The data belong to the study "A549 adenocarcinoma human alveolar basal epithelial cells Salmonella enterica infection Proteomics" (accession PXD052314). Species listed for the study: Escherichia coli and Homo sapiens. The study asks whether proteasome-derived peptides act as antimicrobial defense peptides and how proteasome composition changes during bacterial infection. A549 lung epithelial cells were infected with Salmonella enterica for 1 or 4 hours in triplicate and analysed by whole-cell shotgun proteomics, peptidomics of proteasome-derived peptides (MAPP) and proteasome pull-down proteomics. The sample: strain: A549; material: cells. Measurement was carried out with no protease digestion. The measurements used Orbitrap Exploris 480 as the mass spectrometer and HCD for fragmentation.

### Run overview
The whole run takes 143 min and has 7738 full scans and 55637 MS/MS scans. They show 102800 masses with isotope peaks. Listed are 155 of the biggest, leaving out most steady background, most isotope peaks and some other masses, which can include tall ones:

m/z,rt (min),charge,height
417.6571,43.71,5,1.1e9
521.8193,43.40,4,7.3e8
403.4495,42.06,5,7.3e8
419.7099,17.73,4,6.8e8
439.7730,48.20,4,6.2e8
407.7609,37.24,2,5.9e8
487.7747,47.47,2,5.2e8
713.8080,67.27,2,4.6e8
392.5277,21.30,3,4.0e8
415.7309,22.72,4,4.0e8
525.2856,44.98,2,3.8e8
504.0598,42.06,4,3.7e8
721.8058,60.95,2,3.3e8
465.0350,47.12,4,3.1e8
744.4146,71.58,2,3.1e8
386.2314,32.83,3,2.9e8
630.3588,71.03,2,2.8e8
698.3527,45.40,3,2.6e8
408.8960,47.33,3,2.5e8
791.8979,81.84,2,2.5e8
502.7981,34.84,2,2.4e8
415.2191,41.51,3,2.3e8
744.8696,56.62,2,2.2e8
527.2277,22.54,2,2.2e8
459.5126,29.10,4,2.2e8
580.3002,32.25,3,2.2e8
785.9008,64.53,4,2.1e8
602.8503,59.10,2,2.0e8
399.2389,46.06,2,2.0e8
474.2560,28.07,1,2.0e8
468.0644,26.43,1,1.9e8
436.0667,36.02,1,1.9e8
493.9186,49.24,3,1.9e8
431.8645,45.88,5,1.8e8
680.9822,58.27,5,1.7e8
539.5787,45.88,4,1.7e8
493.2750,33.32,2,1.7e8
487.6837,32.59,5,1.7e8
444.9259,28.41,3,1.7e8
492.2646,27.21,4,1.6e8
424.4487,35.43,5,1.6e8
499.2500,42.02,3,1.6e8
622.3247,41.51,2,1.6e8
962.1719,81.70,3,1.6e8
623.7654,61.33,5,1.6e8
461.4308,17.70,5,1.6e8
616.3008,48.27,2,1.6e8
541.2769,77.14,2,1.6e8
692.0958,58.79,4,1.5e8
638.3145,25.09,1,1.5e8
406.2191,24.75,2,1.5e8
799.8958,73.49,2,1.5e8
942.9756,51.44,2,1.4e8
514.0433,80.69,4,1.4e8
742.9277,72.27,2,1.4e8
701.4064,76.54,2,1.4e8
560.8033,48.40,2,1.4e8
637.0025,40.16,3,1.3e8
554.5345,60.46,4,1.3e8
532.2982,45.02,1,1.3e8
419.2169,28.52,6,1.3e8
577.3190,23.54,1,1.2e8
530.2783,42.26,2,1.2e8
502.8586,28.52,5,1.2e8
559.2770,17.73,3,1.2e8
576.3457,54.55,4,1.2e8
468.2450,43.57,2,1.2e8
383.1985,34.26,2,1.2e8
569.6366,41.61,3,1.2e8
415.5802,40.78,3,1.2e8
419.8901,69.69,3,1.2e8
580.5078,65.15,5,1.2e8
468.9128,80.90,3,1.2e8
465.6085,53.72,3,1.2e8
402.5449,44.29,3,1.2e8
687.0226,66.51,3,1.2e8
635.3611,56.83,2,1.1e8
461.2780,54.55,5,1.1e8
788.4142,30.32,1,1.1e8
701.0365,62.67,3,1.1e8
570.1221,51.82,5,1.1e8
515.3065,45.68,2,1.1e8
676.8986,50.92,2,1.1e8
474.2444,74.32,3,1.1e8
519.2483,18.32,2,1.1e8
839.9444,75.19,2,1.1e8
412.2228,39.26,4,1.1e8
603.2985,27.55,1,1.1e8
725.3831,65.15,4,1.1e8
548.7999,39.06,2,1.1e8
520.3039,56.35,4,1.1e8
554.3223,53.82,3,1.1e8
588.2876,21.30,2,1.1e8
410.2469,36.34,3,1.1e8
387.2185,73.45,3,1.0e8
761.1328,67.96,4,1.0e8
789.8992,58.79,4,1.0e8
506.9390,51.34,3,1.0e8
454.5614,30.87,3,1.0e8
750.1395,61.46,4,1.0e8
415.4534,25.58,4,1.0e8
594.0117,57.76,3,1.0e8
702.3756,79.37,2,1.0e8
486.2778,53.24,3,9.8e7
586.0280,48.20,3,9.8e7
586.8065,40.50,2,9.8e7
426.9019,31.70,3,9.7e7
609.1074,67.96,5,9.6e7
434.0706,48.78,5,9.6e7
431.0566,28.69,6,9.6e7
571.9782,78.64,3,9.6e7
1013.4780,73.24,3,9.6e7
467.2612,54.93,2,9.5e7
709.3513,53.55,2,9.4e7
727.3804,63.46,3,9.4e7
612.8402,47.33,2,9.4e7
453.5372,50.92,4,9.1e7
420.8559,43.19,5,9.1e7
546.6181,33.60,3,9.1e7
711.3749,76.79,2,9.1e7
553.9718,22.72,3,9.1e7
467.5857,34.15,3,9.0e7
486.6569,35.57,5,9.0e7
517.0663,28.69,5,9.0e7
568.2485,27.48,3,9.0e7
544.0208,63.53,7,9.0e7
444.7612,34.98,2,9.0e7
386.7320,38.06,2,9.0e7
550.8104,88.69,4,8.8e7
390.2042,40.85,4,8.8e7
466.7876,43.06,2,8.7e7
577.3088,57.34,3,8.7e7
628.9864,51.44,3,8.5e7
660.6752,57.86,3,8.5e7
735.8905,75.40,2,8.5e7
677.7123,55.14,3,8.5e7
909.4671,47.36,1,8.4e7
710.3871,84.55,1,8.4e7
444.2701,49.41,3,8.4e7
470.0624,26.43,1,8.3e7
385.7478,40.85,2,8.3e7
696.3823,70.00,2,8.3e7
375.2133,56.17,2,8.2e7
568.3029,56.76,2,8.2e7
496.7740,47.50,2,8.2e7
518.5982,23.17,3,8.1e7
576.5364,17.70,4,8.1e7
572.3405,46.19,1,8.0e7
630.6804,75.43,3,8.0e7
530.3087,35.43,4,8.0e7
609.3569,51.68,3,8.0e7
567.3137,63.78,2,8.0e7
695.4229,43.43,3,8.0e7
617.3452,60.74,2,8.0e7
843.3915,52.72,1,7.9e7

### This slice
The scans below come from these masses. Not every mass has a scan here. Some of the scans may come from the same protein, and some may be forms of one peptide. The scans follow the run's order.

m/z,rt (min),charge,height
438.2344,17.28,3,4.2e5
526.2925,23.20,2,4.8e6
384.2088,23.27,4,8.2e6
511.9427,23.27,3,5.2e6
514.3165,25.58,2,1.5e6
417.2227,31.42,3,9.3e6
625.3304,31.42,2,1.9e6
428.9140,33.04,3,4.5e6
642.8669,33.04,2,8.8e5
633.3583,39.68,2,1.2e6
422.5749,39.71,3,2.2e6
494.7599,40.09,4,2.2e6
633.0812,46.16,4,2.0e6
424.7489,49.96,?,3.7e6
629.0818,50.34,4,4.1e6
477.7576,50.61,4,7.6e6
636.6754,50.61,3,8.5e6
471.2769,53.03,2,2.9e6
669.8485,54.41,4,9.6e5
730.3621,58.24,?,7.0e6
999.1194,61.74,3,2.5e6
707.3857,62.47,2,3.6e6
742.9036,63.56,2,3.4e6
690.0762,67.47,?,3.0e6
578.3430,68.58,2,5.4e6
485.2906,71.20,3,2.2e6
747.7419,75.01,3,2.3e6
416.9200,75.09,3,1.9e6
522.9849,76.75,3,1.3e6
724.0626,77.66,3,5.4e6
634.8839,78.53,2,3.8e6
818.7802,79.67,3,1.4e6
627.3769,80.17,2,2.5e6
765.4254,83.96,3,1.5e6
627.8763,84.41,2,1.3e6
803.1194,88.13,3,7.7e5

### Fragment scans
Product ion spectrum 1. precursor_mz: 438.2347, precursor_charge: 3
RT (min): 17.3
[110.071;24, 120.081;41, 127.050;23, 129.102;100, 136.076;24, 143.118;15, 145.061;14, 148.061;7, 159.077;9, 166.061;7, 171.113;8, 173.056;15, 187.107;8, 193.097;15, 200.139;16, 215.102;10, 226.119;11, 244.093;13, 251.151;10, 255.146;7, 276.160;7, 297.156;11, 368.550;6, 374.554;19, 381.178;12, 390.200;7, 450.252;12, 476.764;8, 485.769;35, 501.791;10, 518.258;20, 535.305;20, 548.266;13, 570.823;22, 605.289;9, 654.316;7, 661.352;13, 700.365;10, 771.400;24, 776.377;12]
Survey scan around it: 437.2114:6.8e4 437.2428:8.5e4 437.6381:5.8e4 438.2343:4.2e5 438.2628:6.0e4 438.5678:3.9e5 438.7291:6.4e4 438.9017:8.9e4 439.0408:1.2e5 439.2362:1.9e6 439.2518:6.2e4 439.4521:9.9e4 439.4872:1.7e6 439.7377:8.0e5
Best candidate: GDAVAKASKETHV
Confidence in the match: confident, 99%
Annotated peaks:
H immonium: 110.071
a2: 145.061
b2: 173.056
b3: 244.093
y2: 255.146
y8²⁺: 450.252
y9-H2O²⁺: 476.764
y9²⁺: 485.769
y10²⁺: 535.305
y11²⁺: 570.823
b8: 700.365
y7: 771.400

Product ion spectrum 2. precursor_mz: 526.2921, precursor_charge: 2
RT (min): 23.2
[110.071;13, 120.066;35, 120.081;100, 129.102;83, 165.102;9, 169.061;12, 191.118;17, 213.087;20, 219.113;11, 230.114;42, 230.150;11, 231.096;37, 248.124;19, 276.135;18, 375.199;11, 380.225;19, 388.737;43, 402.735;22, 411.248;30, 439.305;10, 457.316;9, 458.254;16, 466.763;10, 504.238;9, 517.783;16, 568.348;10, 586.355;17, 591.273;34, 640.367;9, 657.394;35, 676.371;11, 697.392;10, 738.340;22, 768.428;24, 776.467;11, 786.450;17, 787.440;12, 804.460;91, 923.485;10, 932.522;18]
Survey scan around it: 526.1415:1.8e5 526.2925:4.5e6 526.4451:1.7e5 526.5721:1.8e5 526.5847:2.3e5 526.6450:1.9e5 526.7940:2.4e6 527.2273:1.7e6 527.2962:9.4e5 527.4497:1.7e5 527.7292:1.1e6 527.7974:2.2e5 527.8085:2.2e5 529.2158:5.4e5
Best candidate: KTKVEAFQT
Confidence in the match: confident, 99%
Annotated peaks:
y1: 120.066
F immonium: 120.081
int. AF-CO: 191.118
int. AF: 219.113
y2-H2O: 230.114
b2: 230.150
y2-NH3: 231.096
y2: 248.124
int. FQ: 276.135
b7²⁺: 402.735
b4-H2O: 439.305
b4: 457.316
b8-NH3²⁺: 458.254
b8²⁺: 466.763
precursor-NH3²⁺: 517.783
b5-H2O: 568.348
b5: 586.355
b6-NH3: 640.367
b6: 657.394
a7: 776.467
b7-H2O: 786.450
b7-NH3: 787.440
b7: 804.460
y8: 923.485
b8: 932.522
Probable second peptide in the scan: EGEFSEARE, 2+, precursor 527.23. Ions: y3 375.199, y4 504.238, y5 591.273, y6 738.340

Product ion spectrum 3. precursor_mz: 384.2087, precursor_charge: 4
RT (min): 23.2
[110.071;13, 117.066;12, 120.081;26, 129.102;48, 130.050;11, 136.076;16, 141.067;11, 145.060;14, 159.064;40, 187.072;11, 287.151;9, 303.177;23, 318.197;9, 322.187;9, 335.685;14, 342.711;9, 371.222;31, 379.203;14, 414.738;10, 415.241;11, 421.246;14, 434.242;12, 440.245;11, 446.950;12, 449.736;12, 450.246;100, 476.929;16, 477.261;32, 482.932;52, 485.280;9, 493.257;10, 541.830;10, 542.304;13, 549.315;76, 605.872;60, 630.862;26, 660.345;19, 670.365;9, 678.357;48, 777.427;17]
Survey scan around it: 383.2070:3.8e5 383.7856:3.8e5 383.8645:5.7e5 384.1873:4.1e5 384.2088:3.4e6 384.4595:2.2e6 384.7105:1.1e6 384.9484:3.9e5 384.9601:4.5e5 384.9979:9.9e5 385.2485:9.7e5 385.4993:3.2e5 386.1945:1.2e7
Best candidate: SGEARKQVEVFRQ
Confidence in the match: confident, 99%
Annotated peaks:
a2: 117.066
F immonium: 120.081
y1-NH3: 130.050
b2: 145.060
int. GE: 187.072
y2: 303.177
b7²⁺: 379.203
y3: 450.246
y12³⁺: 482.932
int. EARK: 485.280
b9²⁺: 493.257
y4: 549.315
y10²⁺: 630.862
y5-H2O: 660.345
y5: 678.357
y6: 777.427

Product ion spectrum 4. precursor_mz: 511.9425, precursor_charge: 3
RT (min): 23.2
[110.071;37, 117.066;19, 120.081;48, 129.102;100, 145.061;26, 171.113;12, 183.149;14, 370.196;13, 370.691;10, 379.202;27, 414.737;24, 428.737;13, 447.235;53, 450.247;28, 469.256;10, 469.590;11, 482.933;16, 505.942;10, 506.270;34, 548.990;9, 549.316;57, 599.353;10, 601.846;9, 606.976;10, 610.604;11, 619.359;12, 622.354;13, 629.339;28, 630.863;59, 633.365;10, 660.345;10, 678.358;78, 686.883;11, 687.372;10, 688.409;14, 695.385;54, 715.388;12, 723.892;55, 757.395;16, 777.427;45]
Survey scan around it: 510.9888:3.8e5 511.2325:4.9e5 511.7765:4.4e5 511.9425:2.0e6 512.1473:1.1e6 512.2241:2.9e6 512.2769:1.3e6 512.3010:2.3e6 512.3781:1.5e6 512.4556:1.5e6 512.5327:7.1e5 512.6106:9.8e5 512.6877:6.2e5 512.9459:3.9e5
Same neutral mass as scan 3, in a different charge state and at about the same time. Shared peaks include that scan's b2, b7²⁺, y3, y4, y5, y6, y10²⁺ and y12³⁺.
Best candidate: SGEARKQVEVFRQ
Confidence in the match: confident, 99%
Annotated peaks:
a2: 117.066
F immonium: 120.081
b2: 145.061
b7-H2O²⁺: 370.196
b7-NH3²⁺: 370.691
b7²⁺: 379.202
b8²⁺: 428.737
y3: 450.247
y12³⁺: 482.933
precursor-H2O³⁺: 505.942
precursor-NH3³⁺: 506.270
y4: 549.316
y10-NH3²⁺: 622.354
b6: 629.339
y10²⁺: 630.863
y5-H2O: 660.345
y5: 678.358
y11²⁺: 695.385
y12-NH3²⁺: 715.388
y12²⁺: 723.892
b7: 757.395
y6: 777.427

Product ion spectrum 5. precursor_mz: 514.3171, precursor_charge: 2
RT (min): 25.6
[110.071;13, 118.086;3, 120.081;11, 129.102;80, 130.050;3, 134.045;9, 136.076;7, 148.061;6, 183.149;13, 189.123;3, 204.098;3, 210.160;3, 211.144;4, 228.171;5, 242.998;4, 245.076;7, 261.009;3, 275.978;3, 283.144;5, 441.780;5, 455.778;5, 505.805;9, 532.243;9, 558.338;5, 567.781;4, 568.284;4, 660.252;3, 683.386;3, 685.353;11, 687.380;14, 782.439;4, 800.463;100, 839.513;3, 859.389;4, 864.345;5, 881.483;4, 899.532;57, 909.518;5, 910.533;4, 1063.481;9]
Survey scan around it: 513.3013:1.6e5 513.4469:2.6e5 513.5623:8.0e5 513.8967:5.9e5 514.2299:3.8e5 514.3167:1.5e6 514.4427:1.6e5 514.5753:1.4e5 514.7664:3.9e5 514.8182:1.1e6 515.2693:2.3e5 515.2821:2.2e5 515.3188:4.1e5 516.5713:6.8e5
Best candidate: KVLERVNAV
Confidence in the match: confident, 99%
Annotated peaks:
y1: 118.086
y2: 189.123
b2-H2O: 210.160
b2-NH3: 211.144
b2: 228.171
b8²⁺: 455.778
precursor-NH3²⁺: 505.805
y5: 558.338
y6: 687.380
y7: 800.463
b7: 839.513
y8: 899.532

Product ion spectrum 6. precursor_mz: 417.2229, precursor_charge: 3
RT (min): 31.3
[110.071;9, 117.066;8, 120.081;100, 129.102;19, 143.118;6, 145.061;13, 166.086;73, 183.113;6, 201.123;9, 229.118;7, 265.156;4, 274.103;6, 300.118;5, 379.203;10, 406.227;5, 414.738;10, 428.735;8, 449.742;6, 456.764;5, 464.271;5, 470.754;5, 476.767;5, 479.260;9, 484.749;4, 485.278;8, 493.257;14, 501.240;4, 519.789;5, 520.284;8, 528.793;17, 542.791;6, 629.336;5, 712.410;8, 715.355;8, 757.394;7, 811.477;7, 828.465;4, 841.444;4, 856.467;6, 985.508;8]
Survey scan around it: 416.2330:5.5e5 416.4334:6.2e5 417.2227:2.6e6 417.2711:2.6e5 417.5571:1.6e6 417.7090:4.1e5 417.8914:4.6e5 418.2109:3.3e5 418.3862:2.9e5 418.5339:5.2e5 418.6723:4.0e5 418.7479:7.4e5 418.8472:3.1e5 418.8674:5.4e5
Compared with scan 4, the neutral mass is about 284.16 Da lighter. Shared peaks include scan 4's b2, b6, b7, b7²⁺ and b8²⁺. Moved by the same mass: that scan's y3 to 166.086 (y1 here), y4 to 265.156 (y2 here).
Best candidate: SGEARKQVEVF
Confidence in the match: confident, 99%
Annotated peaks:
a2: 117.066
F immonium: 120.081
b2: 145.061
y1: 166.086
int. VE-CO: 201.123
int. VE: 229.118
y2: 265.156
b3: 274.103
b7²⁺: 379.203
b8²⁺: 428.735
b5: 501.240
b10²⁺: 542.791
b6: 629.336
b7: 757.394
a8: 828.465
b8: 856.467
b9: 985.508

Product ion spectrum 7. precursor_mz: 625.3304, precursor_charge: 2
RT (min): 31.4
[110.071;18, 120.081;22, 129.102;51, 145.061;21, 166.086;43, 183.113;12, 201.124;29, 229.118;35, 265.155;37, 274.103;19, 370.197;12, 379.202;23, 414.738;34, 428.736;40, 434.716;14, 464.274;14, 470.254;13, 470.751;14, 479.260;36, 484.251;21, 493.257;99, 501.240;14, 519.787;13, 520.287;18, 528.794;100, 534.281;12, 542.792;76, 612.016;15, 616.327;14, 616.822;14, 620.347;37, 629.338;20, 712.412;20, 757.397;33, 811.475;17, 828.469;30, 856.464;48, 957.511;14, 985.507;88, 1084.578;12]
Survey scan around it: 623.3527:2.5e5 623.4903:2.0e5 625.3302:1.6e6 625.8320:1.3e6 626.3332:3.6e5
The same neutral mass as scan 6, in a different charge state and at about the same time. The peaks in common include scan 6's b7, b7²⁺, b8, b8²⁺, b9, b10²⁺, y1 and y2.
Best candidate: SGEARKQVEVF
Confidence in the match: confident, 99%
Annotated peaks:
F immonium: 120.081
b2: 145.061
y1: 166.086
int. VE-CO: 201.124
int. VE: 229.118
y2: 265.155
b3: 274.103
b7-H2O²⁺: 370.197
b7²⁺: 379.202
b8²⁺: 428.736
b9-H2O²⁺: 484.251
b5: 501.240
b10-NH3²⁺: 534.281
b10²⁺: 542.792
precursor-H2O²⁺: 616.327
precursor-NH3²⁺: 616.822
b6: 629.338
b7: 757.397
a8: 828.469
b8: 856.464
a9: 957.511
b9: 985.507
b10: 1084.578

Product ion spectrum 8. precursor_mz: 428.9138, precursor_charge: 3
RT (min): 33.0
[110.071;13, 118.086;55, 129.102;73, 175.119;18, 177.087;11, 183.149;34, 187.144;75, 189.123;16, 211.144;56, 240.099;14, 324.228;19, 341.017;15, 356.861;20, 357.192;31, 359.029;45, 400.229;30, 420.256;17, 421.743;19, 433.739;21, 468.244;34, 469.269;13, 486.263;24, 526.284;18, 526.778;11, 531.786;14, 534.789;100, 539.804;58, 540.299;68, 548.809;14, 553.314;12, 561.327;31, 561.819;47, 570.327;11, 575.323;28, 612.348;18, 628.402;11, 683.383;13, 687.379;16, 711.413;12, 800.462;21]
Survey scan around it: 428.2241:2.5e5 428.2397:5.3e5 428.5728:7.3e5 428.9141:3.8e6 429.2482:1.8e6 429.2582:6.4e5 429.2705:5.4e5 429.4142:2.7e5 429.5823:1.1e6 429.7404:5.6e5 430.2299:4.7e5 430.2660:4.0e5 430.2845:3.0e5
Relative to scan 5, this peptide measures about 257.10 Da heavier. Recurring here: scan 5's y1, y2, y6 and y7.
Best candidate: QEKVLERVNAV
Confidence in the match: probable, 90%
Annotated peaks:
y1: 118.086
y2: 189.123
b2-H2O: 240.099
b7-NH3²⁺: 433.739
b4-NH3: 468.244
b9-H2O²⁺: 539.804
b9-NH3²⁺: 540.299
b9²⁺: 548.809
y10-NH3²⁺: 570.327
b10-H2O²⁺: 575.323
y6: 687.379
y7: 800.462

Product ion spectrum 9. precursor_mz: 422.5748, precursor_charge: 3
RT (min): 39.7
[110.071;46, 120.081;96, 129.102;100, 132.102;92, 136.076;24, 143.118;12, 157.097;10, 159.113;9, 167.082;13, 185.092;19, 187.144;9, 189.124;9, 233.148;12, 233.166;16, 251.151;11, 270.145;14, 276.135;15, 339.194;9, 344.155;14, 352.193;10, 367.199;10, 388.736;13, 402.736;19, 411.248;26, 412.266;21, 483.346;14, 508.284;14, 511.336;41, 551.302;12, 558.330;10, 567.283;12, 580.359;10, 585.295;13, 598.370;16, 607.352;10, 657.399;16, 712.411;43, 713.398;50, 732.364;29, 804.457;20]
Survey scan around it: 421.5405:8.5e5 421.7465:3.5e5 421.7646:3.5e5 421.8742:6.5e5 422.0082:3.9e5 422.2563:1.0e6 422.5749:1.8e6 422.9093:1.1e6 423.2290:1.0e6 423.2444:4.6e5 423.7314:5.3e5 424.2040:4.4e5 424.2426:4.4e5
Compared with scan 2, this peptide measures about 214.13 Da heavier. Recurring here: that scan's b6, b7 and b7²⁺.
Best candidate: KTKVEAFQTTI
Confidence in the match: probable, 90%
Annotated peaks:
F immonium: 120.081
y1: 132.102
y2: 233.148
b7²⁺: 402.736
b9-H2O²⁺: 508.284
b6: 657.399
b7: 804.457

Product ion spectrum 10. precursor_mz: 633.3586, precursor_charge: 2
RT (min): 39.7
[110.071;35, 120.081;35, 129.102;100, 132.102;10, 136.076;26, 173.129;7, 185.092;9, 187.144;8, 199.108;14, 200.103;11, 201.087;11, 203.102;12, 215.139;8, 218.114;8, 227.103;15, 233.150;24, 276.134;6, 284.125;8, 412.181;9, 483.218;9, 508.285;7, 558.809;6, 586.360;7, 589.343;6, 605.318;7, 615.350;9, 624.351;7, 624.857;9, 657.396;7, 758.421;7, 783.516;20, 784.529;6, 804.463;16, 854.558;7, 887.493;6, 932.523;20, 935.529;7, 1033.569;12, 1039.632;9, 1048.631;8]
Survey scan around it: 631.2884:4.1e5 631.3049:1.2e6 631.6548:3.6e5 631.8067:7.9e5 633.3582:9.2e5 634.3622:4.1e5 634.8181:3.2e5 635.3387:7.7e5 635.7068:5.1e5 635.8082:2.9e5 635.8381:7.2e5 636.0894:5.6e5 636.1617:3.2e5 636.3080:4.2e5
Same neutral mass as scan 9, in a different charge state and at about the same time. The peaks in common include that scan's b6, b7, y1 and y2.
Best candidate: KTKVEAFQTTI
Confidence in the match: confident, 99%
Annotated peaks:
F immonium: 120.081
y1: 132.102
y2-H2O: 215.139
y2: 233.150
b9-H2O²⁺: 508.285
b10-H2O²⁺: 558.809
b5: 586.360
precursor-H2O²⁺: 624.351
precursor-H2O²⁺ isotope: 624.857
b6: 657.396
b7: 804.463
b8: 932.523
b9: 1033.569

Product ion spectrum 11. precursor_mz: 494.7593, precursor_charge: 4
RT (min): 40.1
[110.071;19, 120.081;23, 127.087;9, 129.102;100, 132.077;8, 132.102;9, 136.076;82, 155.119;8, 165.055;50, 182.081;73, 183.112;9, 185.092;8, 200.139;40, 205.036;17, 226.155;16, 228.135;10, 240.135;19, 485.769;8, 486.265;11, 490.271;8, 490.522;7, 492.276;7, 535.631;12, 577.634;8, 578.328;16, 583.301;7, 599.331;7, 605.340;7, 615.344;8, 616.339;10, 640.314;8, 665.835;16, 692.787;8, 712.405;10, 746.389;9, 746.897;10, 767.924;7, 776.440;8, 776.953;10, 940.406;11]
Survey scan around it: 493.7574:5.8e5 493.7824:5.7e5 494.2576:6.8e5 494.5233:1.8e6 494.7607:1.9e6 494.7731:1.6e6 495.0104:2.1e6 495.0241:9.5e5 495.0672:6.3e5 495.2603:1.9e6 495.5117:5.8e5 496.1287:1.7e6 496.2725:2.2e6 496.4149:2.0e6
Best candidate: NLEKIVNPKGEEKPSMY
Confidence in the match: probable, 90%
Annotated peaks:
Y immonium: 136.076
y1: 182.081
a2: 200.139
b2: 228.135
y11²⁺: 640.314
y13²⁺: 746.389
y13²⁺ isotope: 746.897
y8: 940.406

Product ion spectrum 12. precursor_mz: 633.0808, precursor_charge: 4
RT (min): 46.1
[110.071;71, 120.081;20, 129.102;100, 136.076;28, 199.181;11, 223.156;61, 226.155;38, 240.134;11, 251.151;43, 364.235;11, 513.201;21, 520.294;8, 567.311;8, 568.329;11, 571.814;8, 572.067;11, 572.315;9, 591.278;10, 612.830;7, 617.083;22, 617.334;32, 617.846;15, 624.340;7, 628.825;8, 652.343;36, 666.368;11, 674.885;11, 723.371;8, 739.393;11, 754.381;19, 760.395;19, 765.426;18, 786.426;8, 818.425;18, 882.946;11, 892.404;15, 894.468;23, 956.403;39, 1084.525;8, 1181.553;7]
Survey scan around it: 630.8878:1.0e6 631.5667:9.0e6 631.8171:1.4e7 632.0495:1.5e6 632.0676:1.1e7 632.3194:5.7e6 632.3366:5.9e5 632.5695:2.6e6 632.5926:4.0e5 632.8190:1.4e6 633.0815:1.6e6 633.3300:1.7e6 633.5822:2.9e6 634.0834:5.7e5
Best candidate: HIISSNLEKIVNPKGEEKPSM(ox)Y
Confidence in the match: probable, 90%
Annotated peaks:
H immonium: 110.071
Y immonium: 136.076
a2: 223.156
int. PK: 226.155
b2: 251.151
b3: 364.235
y4: 513.201
b5-H2O: 520.294
b10²⁺: 568.329
y10²⁺: 591.278
precursor-CH4SO⁴⁺: 617.083
precursor-CH4SO⁴⁺ isotope: 617.334
precursor-NH3⁴⁺: 628.825
b6: 652.343
b12-NH3²⁺: 666.368
b12²⁺: 674.885
y13²⁺: 754.381
y20³⁺: 760.395
b7: 765.426
y14-CH4SO²⁺: 786.426
y14²⁺: 818.425
y15²⁺: 882.946
y8-CH4SO: 892.404
b8: 894.468
y8: 956.403
y10: 1181.553

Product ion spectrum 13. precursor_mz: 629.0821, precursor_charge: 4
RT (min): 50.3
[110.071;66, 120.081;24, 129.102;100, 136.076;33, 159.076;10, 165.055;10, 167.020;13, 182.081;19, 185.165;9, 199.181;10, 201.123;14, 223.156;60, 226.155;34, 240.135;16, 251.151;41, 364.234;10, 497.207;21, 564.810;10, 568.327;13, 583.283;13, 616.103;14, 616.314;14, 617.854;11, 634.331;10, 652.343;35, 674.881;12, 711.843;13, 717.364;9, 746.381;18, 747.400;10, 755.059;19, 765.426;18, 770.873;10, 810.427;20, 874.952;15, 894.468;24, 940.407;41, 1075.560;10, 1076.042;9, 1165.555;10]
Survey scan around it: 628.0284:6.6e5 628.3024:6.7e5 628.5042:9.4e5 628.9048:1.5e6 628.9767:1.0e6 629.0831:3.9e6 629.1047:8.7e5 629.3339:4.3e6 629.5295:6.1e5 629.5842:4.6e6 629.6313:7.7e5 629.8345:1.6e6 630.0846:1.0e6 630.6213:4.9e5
Relative to scan 12, this peptide measures about 15.99 Da lighter. Shared peaks include that scan's b2, b3, b6, b7, b8, b10²⁺ and b12²⁺. Shifted by that mass, divided by the ion's charge: scan 12's y4 to 497.207, y8 to 940.407, y10 to 1165.555, y10²⁺ to 583.283, y13²⁺ to 746.381.
Best candidate: HIISSNLEKIVNPKGEEKPSMY
Confidence in the match: confident, 99%
Annotated peaks:
H immonium: 110.071
Y immonium: 136.076
y1: 182.081
int. IS: 201.123
a2: 223.156
int. PK: 226.155
b2: 251.151
b3: 364.234
y4: 497.207
b10²⁺: 568.327
y10²⁺: 583.283
b6-H2O: 634.331
b6: 652.343
b12²⁺: 674.881
y19³⁺: 717.364
y13²⁺: 746.381
y20³⁺: 755.059
b7: 765.426
y14²⁺: 810.427
y15²⁺: 874.952
b8: 894.468
y8: 940.407
y10: 1165.555

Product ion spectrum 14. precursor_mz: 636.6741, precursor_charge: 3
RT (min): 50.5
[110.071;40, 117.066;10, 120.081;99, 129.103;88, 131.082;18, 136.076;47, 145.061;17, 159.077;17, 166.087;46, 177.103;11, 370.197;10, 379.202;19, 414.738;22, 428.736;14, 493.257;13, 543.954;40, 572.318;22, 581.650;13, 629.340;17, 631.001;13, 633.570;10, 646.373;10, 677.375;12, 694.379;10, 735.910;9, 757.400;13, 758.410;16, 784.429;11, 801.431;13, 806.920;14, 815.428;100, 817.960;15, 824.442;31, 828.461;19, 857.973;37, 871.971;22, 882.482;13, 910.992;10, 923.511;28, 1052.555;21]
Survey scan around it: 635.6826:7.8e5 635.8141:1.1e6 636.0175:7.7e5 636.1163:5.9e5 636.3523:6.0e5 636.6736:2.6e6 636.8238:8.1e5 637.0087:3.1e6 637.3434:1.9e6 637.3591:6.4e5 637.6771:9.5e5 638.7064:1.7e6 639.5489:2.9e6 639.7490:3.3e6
Relative to scan 3, this peptide measures about 374.19 Da heavier. Shared peaks include scan 3's b2, b7²⁺ and b9²⁺. Moved by the same mass, divided by the ion's charge: scan 3's y2 to 677.375 (y5 here), y3 to 824.442 (y6 here), y4 to 923.511 (y7 here), y5 to 1052.555 (y8 here), y10²⁺ to 817.960 (y13²⁺ here).
Best candidate: SGEARKQVEVFRQNLF
Confidence in the match: confident, 99%
Annotated peaks:
a2: 117.066
F immonium: 120.081
b2: 145.061
y1: 166.087
b7-H2O²⁺: 370.197
b7²⁺: 379.202
b8²⁺: 428.736
b9²⁺: 493.257
b6: 629.340
precursor-NH3³⁺: 631.001
y5: 677.375
b12²⁺: 694.379
b7: 757.400
b13²⁺: 758.410
b14-NH3²⁺: 806.920
b14²⁺: 815.428
y13²⁺: 817.960
y6: 824.442
b15²⁺: 871.971
y14²⁺: 882.482
y15²⁺: 910.992
y7: 923.511
y8: 1052.555

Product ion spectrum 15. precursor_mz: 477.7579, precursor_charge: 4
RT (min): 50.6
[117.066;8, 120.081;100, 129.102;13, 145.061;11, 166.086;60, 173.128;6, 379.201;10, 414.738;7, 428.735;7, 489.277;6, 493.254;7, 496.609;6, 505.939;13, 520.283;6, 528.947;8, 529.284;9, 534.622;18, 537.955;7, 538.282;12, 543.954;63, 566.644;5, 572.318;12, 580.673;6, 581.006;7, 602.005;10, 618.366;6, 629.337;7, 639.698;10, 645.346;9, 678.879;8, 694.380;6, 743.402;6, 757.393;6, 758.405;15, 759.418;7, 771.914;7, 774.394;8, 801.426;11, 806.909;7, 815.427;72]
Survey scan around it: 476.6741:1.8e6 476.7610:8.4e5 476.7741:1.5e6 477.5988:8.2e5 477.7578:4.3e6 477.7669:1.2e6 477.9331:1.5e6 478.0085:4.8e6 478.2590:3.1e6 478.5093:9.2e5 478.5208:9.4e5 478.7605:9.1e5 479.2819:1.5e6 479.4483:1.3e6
The same neutral mass as scan 14, in a different charge state and at about the same time. Shared peaks include that scan's b7, b7²⁺, b8²⁺, b9²⁺, b12²⁺, b13²⁺, b14²⁺ and y1.
Best candidate: SGEARKQVEVFRQNLF
Confidence in the match: confident, 99%
Annotated peaks:
a2: 117.066
F immonium: 120.081
b2: 145.061
y1: 166.086
b7²⁺: 379.201
b8²⁺: 428.735
b9²⁺: 493.254
b13³⁺: 505.939
b14³⁺: 543.954
b6: 629.337
b12²⁺: 694.380
b7: 757.393
b13²⁺: 758.405
b14-NH3²⁺: 806.909
b14²⁺: 815.427

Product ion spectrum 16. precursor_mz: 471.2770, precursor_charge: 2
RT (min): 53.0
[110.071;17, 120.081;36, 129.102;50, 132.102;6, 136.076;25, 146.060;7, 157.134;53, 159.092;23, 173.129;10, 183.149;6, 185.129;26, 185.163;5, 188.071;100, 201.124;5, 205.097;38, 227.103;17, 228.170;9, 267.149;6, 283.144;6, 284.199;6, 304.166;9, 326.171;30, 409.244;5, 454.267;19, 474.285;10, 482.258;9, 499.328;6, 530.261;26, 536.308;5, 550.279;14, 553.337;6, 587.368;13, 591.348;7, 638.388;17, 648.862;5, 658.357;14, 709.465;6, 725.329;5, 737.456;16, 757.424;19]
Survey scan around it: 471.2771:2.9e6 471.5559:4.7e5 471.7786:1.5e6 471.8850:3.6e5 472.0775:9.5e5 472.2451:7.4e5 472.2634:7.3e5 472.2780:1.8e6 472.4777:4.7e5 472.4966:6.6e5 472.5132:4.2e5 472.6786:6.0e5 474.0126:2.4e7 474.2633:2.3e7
Best candidate: ALVKPEVW
Confidence in the match: confident, 99%
Annotated peaks:
a2: 157.134
W immonium: 159.092
b2: 185.129
y1: 205.097
b3: 284.199
y2: 304.166
int. PEV: 326.171
int. VKPE: 454.267
y4: 530.261
b6: 638.388
y5: 658.357
a7: 709.465
b7: 737.456
y6: 757.424

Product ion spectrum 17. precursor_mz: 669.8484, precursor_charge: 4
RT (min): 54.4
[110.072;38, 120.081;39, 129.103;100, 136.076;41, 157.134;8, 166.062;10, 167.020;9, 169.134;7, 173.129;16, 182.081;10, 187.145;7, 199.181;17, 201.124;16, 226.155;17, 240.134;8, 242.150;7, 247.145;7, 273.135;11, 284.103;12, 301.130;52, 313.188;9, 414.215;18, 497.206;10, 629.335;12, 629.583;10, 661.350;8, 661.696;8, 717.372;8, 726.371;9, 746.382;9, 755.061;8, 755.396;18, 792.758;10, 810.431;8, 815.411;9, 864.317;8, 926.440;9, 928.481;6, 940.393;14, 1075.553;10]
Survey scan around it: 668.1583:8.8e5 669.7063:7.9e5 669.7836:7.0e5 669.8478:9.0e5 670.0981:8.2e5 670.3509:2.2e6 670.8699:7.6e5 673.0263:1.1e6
Relative to scan 13, this peptide measures about 163.07 Da heavier. Recurring here: scan 13's y1, y4, y13²⁺, y14²⁺, y19³⁺ and y20³⁺. Moved by the same mass: scan 13's b2 to 414.215 (b3 here), b6 to 815.411 (b7 here), b7 to 928.481 (b8 here).
Best candidate: YHIISSNLEKIVNPKGEEKPSMY
Confidence in the match: probable, 90%
Annotated peaks:
H immonium: 110.072
Y immonium: 136.076
int. IS-CO: 173.129
y1: 182.081
int. IS: 201.124
int. PK: 226.155
a2: 273.135
b2: 301.130
int. KPS: 313.188
b3: 414.215
y4: 497.206
y19³⁺: 717.372
y13²⁺: 746.382
y20³⁺: 755.061
y20³⁺ isotope: 755.396
y21³⁺: 792.758
y14²⁺: 810.431
b7: 815.411
b8: 928.481
y19²⁺: 1075.553

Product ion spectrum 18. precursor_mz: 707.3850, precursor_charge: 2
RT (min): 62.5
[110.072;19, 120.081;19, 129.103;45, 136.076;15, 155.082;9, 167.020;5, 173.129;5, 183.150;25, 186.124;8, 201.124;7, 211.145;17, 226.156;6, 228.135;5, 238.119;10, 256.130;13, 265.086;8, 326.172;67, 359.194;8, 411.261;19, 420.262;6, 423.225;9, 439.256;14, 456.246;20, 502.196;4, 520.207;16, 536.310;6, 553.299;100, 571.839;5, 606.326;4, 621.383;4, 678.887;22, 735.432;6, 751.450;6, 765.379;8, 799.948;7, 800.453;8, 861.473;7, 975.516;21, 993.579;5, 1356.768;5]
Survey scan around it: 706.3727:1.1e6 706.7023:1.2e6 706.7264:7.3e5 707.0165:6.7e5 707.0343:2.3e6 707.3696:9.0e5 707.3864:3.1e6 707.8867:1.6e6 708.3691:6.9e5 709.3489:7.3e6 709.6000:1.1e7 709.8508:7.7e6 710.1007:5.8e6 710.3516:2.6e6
Best candidate: PLDIPIPDPPPKD
Confidence in the match: confident, 99%
Annotated peaks:
a2: 183.150
b2: 211.145
int. PK: 226.156
b3: 326.172
y3: 359.194
a4: 411.261
int. PPPK: 420.262
int. PIPD: 423.225
b4: 439.256
y4: 456.246
b5: 536.310
y5: 553.299
y7: 765.379
b8: 861.473
y9: 975.516

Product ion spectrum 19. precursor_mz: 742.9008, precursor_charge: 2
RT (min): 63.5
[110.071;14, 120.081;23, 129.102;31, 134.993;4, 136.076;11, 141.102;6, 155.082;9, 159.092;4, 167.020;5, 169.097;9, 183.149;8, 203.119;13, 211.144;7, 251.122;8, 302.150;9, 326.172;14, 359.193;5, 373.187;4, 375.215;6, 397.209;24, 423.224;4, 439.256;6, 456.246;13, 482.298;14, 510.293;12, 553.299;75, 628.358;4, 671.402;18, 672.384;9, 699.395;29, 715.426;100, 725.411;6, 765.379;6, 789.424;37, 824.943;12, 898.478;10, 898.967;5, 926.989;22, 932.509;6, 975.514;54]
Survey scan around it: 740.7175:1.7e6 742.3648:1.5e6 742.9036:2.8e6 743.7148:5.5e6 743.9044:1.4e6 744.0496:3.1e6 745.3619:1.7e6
Against scan 18, the neutral mass is about 71.03 Da heavier. Recurring here: that scan's y3, y4, y5, y7 and y9. Shifted by that mass: scan 18's b3 to 397.209 (b4 here), b4 to 510.293 (b5 here), b8 to 932.509 (b9 here).
Best candidate: APLDIPIPDPPPKD
Confidence in the match: confident, 99%
Annotated peaks:
a2: 141.102
b2: 169.097
int. PLD: 326.172
y3: 359.193
b4: 397.209
int. PIPD: 423.224
int. PLDI: 439.256
y4: 456.246
a5: 482.298
b5: 510.293
y5: 553.299
y7: 765.379
b9: 932.509
y9: 975.514

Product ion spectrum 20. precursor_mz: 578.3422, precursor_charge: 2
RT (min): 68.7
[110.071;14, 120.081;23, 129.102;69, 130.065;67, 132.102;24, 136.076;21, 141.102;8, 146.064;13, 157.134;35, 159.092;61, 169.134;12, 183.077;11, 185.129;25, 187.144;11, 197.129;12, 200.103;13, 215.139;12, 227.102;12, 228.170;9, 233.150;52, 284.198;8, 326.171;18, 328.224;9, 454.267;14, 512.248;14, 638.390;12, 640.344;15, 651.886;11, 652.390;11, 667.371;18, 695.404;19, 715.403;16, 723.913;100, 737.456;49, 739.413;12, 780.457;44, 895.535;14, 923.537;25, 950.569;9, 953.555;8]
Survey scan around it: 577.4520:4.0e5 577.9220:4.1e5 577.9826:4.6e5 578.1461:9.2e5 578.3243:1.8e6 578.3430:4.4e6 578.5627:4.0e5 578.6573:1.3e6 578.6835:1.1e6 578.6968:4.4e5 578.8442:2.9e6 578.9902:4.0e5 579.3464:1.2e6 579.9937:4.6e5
Relative to scan 16, this peptide measures about 214.13 Da heavier. Shared peaks include scan 16's b2, b3, b6 and b7.
Best candidate: ALVKPEVWTL
Confidence in the match: confident, 99%
Annotated peaks:
y1: 132.102
a2: 157.134
W immonium: 159.092
b2: 185.129
y2-H2O: 215.139
y2: 233.150
b3: 284.198
int. PEV: 326.171
int. VKPE: 454.267
int. PEVW: 512.248
b6: 638.390
b7: 737.456
a8: 895.535
b8: 923.537
y8-H2O: 953.555

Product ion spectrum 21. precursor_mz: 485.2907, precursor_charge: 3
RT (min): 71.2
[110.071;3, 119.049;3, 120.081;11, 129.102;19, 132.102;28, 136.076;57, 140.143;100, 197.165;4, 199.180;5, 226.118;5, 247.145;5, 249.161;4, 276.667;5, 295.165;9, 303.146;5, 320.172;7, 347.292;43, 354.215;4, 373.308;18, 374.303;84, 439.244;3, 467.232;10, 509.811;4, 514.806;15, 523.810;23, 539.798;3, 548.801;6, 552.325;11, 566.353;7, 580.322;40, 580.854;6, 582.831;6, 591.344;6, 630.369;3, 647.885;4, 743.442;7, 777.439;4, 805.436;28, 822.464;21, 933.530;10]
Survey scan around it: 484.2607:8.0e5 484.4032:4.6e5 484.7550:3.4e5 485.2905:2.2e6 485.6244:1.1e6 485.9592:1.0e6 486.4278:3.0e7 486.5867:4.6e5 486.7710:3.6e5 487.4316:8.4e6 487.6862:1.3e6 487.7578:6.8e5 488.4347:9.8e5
Best candidate: YRFLPQKIIYL
Confidence in the match: confident, 99%
Annotated peaks:
F immonium: 120.081
y1: 132.102
Y immonium: 136.076
y2: 295.165
b2-NH3: 303.146
b2: 320.172
int. PQK: 354.215
a3: 439.244
b8-H2O²⁺: 514.806
b8²⁺: 523.810
a4: 552.325
b4: 580.322
int. PQKIIY: 743.442
a6: 777.439
b6: 805.436
b7: 933.530

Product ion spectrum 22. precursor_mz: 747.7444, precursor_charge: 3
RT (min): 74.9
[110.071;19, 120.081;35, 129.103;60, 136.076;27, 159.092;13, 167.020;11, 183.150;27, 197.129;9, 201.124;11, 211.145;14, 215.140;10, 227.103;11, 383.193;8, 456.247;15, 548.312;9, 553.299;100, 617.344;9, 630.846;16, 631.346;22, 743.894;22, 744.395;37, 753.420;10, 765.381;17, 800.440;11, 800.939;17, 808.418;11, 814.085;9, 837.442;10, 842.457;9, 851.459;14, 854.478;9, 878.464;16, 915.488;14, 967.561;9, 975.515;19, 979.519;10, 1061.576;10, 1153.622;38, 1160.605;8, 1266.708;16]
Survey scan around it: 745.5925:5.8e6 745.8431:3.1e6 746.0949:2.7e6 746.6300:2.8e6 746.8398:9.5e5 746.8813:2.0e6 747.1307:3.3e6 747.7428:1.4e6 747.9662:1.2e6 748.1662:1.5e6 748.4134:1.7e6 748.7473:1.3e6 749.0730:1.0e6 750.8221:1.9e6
Against scan 19, this peptide measures about 756.42 Da heavier. The peaks in common include that scan's y4, y5, y7 and y9. Moved by the same mass: that scan's b4 to 1153.622 (b11 here), b5 to 1266.708 (b12 here).
Best candidate: ADLTSLRAPLDIPIPDPPPKD
Confidence in the match: probable, 90%
Annotated peaks:
y7²⁺: 383.193
y4: 456.247
y5: 553.299
y7: 765.381
y8: 878.464
y9: 975.515
b11: 1153.622
b12: 1266.708

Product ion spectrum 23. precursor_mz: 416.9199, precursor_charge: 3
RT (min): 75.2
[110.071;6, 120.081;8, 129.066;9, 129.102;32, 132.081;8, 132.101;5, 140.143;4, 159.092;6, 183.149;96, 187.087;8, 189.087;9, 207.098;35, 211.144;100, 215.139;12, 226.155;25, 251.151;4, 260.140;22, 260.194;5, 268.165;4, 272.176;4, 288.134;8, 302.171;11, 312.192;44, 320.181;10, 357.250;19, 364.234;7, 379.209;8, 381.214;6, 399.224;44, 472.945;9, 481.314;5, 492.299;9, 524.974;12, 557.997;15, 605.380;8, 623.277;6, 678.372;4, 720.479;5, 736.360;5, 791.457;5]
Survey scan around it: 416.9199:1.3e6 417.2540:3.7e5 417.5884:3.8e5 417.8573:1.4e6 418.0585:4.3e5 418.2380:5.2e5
Best candidate: TWIQHLIPKI
Confidence in the match: probable, 90%
Annotated peaks:
H immonium: 110.071
y1: 132.101
W immonium: 159.092
a2: 260.140
y2: 260.194
b2: 288.134
y3: 357.250
b6-H2O²⁺: 381.214
y8²⁺: 481.314
y6: 720.479

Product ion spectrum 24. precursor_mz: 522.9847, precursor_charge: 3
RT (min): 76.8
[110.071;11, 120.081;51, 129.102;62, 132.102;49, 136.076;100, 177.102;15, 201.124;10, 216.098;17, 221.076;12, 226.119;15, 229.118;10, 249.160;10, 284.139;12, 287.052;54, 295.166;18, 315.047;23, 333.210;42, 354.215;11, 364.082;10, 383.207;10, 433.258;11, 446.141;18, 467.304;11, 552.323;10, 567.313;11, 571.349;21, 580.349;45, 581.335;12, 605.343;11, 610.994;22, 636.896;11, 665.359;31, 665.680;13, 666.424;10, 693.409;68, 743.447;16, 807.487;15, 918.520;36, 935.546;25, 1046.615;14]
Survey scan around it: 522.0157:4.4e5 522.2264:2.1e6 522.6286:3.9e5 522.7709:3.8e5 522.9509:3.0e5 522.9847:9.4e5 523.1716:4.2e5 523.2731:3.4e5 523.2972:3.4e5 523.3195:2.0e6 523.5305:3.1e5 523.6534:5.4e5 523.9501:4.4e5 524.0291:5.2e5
Against scan 21, this peptide measures about 113.08 Da heavier. Recurring here: scan 21's y1 and y2. Moved by the same mass, divided by the ion's charge: that scan's b2 to 433.258 (b3 here), b4 to 693.409 (b5 here), b6 to 918.520 (b7 here), b7 to 1046.615 (b8 here), b8²⁺ to 580.349 (b9²⁺ here).
Best candidate: LYRFLPQKIIYL
Confidence in the match: confident, 99%
Annotated peaks:
F immonium: 120.081
y1: 132.102
Y immonium: 136.076
int. PQ: 226.119
a2: 249.160
y2: 295.166
int. PQK: 354.215
b3: 433.258
b9-H2O²⁺: 571.349
b9²⁺: 580.349
b10²⁺: 636.896
b5: 693.409
int. PQKIIY: 743.447
b7: 918.520
b8: 1046.615

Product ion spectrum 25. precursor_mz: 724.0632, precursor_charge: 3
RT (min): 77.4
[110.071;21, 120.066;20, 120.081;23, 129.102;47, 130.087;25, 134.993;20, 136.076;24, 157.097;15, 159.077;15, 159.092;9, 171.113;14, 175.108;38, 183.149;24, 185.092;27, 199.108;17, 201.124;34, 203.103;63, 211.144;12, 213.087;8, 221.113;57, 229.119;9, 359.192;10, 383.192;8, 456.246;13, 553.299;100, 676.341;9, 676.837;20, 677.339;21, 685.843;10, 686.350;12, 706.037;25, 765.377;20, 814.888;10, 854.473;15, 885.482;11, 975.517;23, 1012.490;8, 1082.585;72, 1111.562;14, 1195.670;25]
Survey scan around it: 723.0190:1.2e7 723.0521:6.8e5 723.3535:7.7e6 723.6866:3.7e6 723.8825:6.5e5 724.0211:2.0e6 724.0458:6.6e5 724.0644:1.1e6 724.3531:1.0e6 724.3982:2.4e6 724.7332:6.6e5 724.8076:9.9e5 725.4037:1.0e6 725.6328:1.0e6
Against scan 22, this peptide measures about 71.04 Da lighter. Recurring here: scan 22's y4, y5, y7, y7²⁺ and y9. Moved by the same mass: scan 22's b11 to 1082.585 (b10 here), b12 to 1195.670 (b11 here).
Best candidate: DLTSLRAPLDIPIPDPPPKD
Confidence in the match: probable, 90%
Annotated peaks:
a2: 201.124
b2: 229.119
y3: 359.192
y7²⁺: 383.192
y4: 456.246
y5: 553.299
y7: 765.377
b8: 854.473
y9: 975.517
b10: 1082.585
b11: 1195.670

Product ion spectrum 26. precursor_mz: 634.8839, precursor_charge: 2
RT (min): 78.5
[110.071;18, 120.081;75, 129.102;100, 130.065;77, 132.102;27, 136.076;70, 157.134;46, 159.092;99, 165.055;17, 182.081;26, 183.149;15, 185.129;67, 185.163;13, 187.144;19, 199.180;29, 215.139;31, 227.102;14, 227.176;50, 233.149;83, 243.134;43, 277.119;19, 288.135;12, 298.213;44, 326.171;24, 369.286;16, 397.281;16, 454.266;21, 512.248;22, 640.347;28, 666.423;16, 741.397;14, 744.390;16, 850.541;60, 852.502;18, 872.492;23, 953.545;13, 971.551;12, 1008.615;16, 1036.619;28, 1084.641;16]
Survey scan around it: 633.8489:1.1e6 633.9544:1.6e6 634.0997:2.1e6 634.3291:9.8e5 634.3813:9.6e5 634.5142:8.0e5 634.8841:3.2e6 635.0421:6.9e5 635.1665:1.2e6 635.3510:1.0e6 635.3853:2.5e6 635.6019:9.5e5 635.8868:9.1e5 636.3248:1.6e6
Relative to scan 20, the neutral mass is about 113.08 Da heavier. Shared peaks include that scan's y1 and y2. Shifted by that mass: that scan's b2 to 298.213 (b3 here), b3 to 397.281 (b4 here), b7 to 850.541 (b8 here), b8 to 1036.619 (b9 here).
Best candidate: LALVKPEVWTL
Confidence in the match: confident, 99%
Annotated peaks:
y1: 132.102
a2: 157.134
W immonium: 159.092
b2: 185.129
y2-H2O: 215.139
int. PE: 227.102
y2: 233.149
int. WT: 288.135
b3: 298.213
int. PEV: 326.171
a4: 369.286
b4: 397.281
int. VKPE: 454.266
int. PEVW: 512.248
y6: 744.390
b8: 850.541
y7: 872.492
y8-H2O: 953.545
y8: 971.551
b9: 1036.619
y9: 1084.641

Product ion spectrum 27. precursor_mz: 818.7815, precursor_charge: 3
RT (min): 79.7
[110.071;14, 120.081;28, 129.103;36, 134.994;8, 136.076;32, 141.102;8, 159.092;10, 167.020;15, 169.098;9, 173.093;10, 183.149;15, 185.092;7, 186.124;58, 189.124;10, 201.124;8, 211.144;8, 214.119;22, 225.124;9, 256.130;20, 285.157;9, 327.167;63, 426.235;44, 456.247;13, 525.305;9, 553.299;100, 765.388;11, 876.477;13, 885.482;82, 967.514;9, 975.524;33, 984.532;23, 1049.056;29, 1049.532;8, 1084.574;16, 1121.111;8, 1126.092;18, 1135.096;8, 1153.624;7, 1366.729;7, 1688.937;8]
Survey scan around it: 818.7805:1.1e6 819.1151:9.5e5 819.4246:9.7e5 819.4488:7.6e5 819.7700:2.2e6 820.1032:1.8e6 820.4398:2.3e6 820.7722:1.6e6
Compared with scan 22, the neutral mass is about 213.11 Da heavier. Recurring here: that scan's y4, y5, y7 and y9. Shifted by that mass: that scan's b11 to 1366.729 (b13 here).
Best candidate: NVADLTSLRAPLDIPIPDPPPKD
Confidence in the match: probable, 90%
Annotated peaks:
int. AP-CO: 141.102
int. AP: 169.098
int. PL-CO: 183.149
a2: 186.124
int. SL: 201.124
int. PL: 211.144
b2: 214.119
b3: 285.157
y4: 456.247
y5: 553.299
y7: 765.388
y9: 975.524
y21²⁺: 1121.111
b13: 1366.729

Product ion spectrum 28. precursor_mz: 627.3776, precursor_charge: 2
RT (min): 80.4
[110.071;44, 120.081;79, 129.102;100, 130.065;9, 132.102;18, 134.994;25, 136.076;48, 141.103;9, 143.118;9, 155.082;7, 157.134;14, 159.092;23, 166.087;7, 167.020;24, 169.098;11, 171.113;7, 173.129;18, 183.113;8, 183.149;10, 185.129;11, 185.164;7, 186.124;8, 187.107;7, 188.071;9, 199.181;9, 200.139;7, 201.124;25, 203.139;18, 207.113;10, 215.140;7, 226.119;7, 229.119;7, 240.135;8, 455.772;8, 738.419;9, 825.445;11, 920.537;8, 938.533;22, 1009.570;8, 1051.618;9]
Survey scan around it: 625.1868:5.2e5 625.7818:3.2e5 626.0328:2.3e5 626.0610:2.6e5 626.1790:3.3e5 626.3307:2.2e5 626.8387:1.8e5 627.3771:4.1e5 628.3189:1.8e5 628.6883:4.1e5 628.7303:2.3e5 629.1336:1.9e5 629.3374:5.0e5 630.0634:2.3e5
Best candidate: PGNEKVLSLLAL
Confidence in the match: probable, 90%
Annotated peaks:
y1: 132.102
b2: 155.082
y2-H2O: 185.129
y2: 203.139
b7: 738.419
b8: 825.445
b9: 938.533
b10: 1051.618

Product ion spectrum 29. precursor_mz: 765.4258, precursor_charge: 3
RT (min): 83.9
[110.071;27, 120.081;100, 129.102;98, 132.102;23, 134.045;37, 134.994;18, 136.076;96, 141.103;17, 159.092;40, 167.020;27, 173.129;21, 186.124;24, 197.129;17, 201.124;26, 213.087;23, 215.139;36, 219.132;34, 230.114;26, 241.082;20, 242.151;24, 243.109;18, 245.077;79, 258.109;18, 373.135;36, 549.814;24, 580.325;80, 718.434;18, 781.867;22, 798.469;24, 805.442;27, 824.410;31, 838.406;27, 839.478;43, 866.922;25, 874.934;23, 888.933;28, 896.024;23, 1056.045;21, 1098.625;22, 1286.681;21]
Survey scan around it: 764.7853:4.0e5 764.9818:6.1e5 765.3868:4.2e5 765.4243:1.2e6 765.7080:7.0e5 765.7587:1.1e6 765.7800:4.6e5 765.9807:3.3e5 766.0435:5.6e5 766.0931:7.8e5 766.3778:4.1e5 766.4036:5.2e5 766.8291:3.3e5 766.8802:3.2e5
Best candidate: YRFLPQKIIYLNQLLQED
Confidence in the match: probable, 90%
Annotated peaks:
F immonium: 120.081
y1: 134.045
Y immonium: 136.076
int. QE-CO: 230.114
int. QL: 242.151
int. NQ: 243.109
y2-H2O: 245.077
int. QE: 258.109
y3-H2O: 373.135
b4: 580.325
b11²⁺: 718.434
b6: 805.442
b13²⁺: 839.478
b14²⁺: 896.024

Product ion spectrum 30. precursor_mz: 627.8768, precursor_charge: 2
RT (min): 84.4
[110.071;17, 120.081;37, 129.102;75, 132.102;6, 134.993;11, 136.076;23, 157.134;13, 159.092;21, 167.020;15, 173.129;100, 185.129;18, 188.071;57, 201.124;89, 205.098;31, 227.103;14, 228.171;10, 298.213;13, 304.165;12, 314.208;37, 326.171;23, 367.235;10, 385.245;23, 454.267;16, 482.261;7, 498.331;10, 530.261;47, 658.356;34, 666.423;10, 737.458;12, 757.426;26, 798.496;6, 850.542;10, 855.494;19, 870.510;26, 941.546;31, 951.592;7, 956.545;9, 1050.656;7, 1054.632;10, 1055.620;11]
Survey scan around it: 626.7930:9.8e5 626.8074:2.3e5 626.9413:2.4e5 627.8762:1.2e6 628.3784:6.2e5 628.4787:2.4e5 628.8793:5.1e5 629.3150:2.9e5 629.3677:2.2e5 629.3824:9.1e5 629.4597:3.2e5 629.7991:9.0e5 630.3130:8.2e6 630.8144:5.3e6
Relative to scan 16, the neutral mass is about 313.20 Da heavier. Shared peaks include that scan's y1, y2, y4, y5 and y6. Moved by the same mass: scan 16's b2 to 498.331 (b5 here), b6 to 951.592 (b9 here), b7 to 1050.656 (b10 here).
Best candidate: SLLALVKPEVW
Confidence in the match: confident, 99%
Annotated peaks:
int. LA-CO: 157.134
W immonium: 159.092
a2: 173.129
int. LA: 185.129
b2: 201.124
y1: 205.098
int. PE: 227.103
int. VK: 228.171
int. LLA: 298.213
y2: 304.165
b3: 314.208
int. PEV: 326.171
b4-H2O: 367.235
b4: 385.245
int. VKPE: 454.267
b5: 498.331
y4: 530.261
y5: 658.356
y6: 757.426
y7: 870.510
y8: 941.546
b9: 951.592
b10: 1050.656
y9: 1054.632

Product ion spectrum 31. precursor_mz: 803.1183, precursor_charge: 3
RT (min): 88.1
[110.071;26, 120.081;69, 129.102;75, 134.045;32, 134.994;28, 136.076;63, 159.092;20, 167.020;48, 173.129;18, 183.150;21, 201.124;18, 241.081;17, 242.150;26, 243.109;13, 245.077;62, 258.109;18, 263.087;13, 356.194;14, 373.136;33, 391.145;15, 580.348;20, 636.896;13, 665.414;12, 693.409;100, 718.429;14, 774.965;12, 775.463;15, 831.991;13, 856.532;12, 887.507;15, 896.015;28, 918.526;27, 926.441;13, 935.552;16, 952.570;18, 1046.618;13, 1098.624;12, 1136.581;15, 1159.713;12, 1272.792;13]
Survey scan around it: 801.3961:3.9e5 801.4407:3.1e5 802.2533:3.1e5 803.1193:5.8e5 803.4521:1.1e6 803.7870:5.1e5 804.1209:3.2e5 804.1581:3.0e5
Compared with scan 29, this peptide measures about 113.08 Da heavier. Recurring here: that scan's y1. Moved by the same mass, divided by the ion's charge: that scan's b4 to 693.409 (b5 here), b6 to 918.526 (b7 here), b11²⁺ to 774.965 (b12²⁺ here), b13²⁺ to 896.015 (b14²⁺ here), b14²⁺ to 952.570 (b15²⁺ here).
Best candidate: LYRFLPQKIIYLNQLLQED
Confidence in the match: confident, 99%
Annotated peaks:
F immonium: 120.081
y1: 134.045
Y immonium: 136.076
int. QL: 242.150
int. NQ: 243.109
y2-H2O: 245.077
int. QE: 258.109
y2: 263.087
int. LNQ: 356.194
y3-H2O: 373.136
y3: 391.145
b9²⁺: 580.348
b10²⁺: 636.896
a5: 665.414
b5: 693.409
b11²⁺: 718.429
b12²⁺: 774.965
b12²⁺ isotope: 775.463
b13²⁺: 831.991
b14-NH3²⁺: 887.507
b14²⁺: 896.015
b7: 918.526
b15²⁺: 952.570
b8: 1046.618
b9: 1159.713
b10: 1272.792

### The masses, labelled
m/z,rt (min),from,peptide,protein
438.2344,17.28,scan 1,GDAVAKASKETHV,PSME2
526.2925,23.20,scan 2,KTKVEAFQT,PSME2
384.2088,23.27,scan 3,SGEARKQVEVFRQ,PSME2
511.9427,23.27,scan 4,SGEARKQVEVFRQ,PSME2
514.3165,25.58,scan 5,KVLERVNAV,PSME2
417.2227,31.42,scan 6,SGEARKQVEVF,PSME2
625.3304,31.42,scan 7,SGEARKQVEVF,PSME2
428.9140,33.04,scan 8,QEKVLERVNAV,PSME2
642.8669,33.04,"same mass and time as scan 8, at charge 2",QEKVLERVNAV,PSME2
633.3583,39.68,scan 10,KTKVEAFQTTI,PSME2
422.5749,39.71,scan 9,KTKVEAFQTTI,PSME2
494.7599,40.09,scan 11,NLEKIVNPKGEEKPSMY,PSME2
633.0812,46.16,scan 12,HIISSNLEKIVNPKGEEKPSM(ox)Y,PSME2
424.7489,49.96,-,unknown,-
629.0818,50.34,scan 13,HIISSNLEKIVNPKGEEKPSMY,PSME2
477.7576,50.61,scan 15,SGEARKQVEVFRQNLF,PSME2
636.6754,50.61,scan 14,SGEARKQVEVFRQNLF,PSME2
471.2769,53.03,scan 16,ALVKPEVW,PSME2
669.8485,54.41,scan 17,YHIISSNLEKIVNPKGEEKPSMY,PSME2
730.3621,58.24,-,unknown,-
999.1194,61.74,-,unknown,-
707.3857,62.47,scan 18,PLDIPIPDPPPKD,PSME2
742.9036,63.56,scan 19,APLDIPIPDPPPKD,PSME2
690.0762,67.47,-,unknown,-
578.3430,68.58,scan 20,ALVKPEVWTL,PSME2
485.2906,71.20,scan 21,YRFLPQKIIYL,PSME2
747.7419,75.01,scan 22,ADLTSLRAPLDIPIPDPPPKD,PSME2
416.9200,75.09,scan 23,TWIQHLIPKI,PSME2
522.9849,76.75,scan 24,LYRFLPQKIIYL,PSME2
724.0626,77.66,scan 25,DLTSLRAPLDIPIPDPPPKD,PSME2
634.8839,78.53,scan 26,LALVKPEVWTL,PSME2
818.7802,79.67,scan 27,NVADLTSLRAPLDIPIPDPPPKD,PSME2
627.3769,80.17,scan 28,PGNEKVLSLLAL,PSME2
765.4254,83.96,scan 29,YRFLPQKIIYLNQLLQED,PSME2
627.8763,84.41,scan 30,SLLALVKPEVW,PSME2
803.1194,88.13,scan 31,LYRFLPQKIIYLNQLLQED,PSME2

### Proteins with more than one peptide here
- Scans 1, 2, 3, 4, 5, 6, 7, 8, 9, 10, 11, 12, 13, 14, 15, 16, 17, 18, 19, 20, 21, 22, 23, 24, 25, 26, 27, 28, 29, 30 and 31: 26 peptides of Proteasome activator complex subunit 2 (PSME2, Q9UL46). These scans cover residues 10-25, 32-50, 53-75, 95-114, 123-132, 143-164, 172-184 and 217-239 of its 239 residues.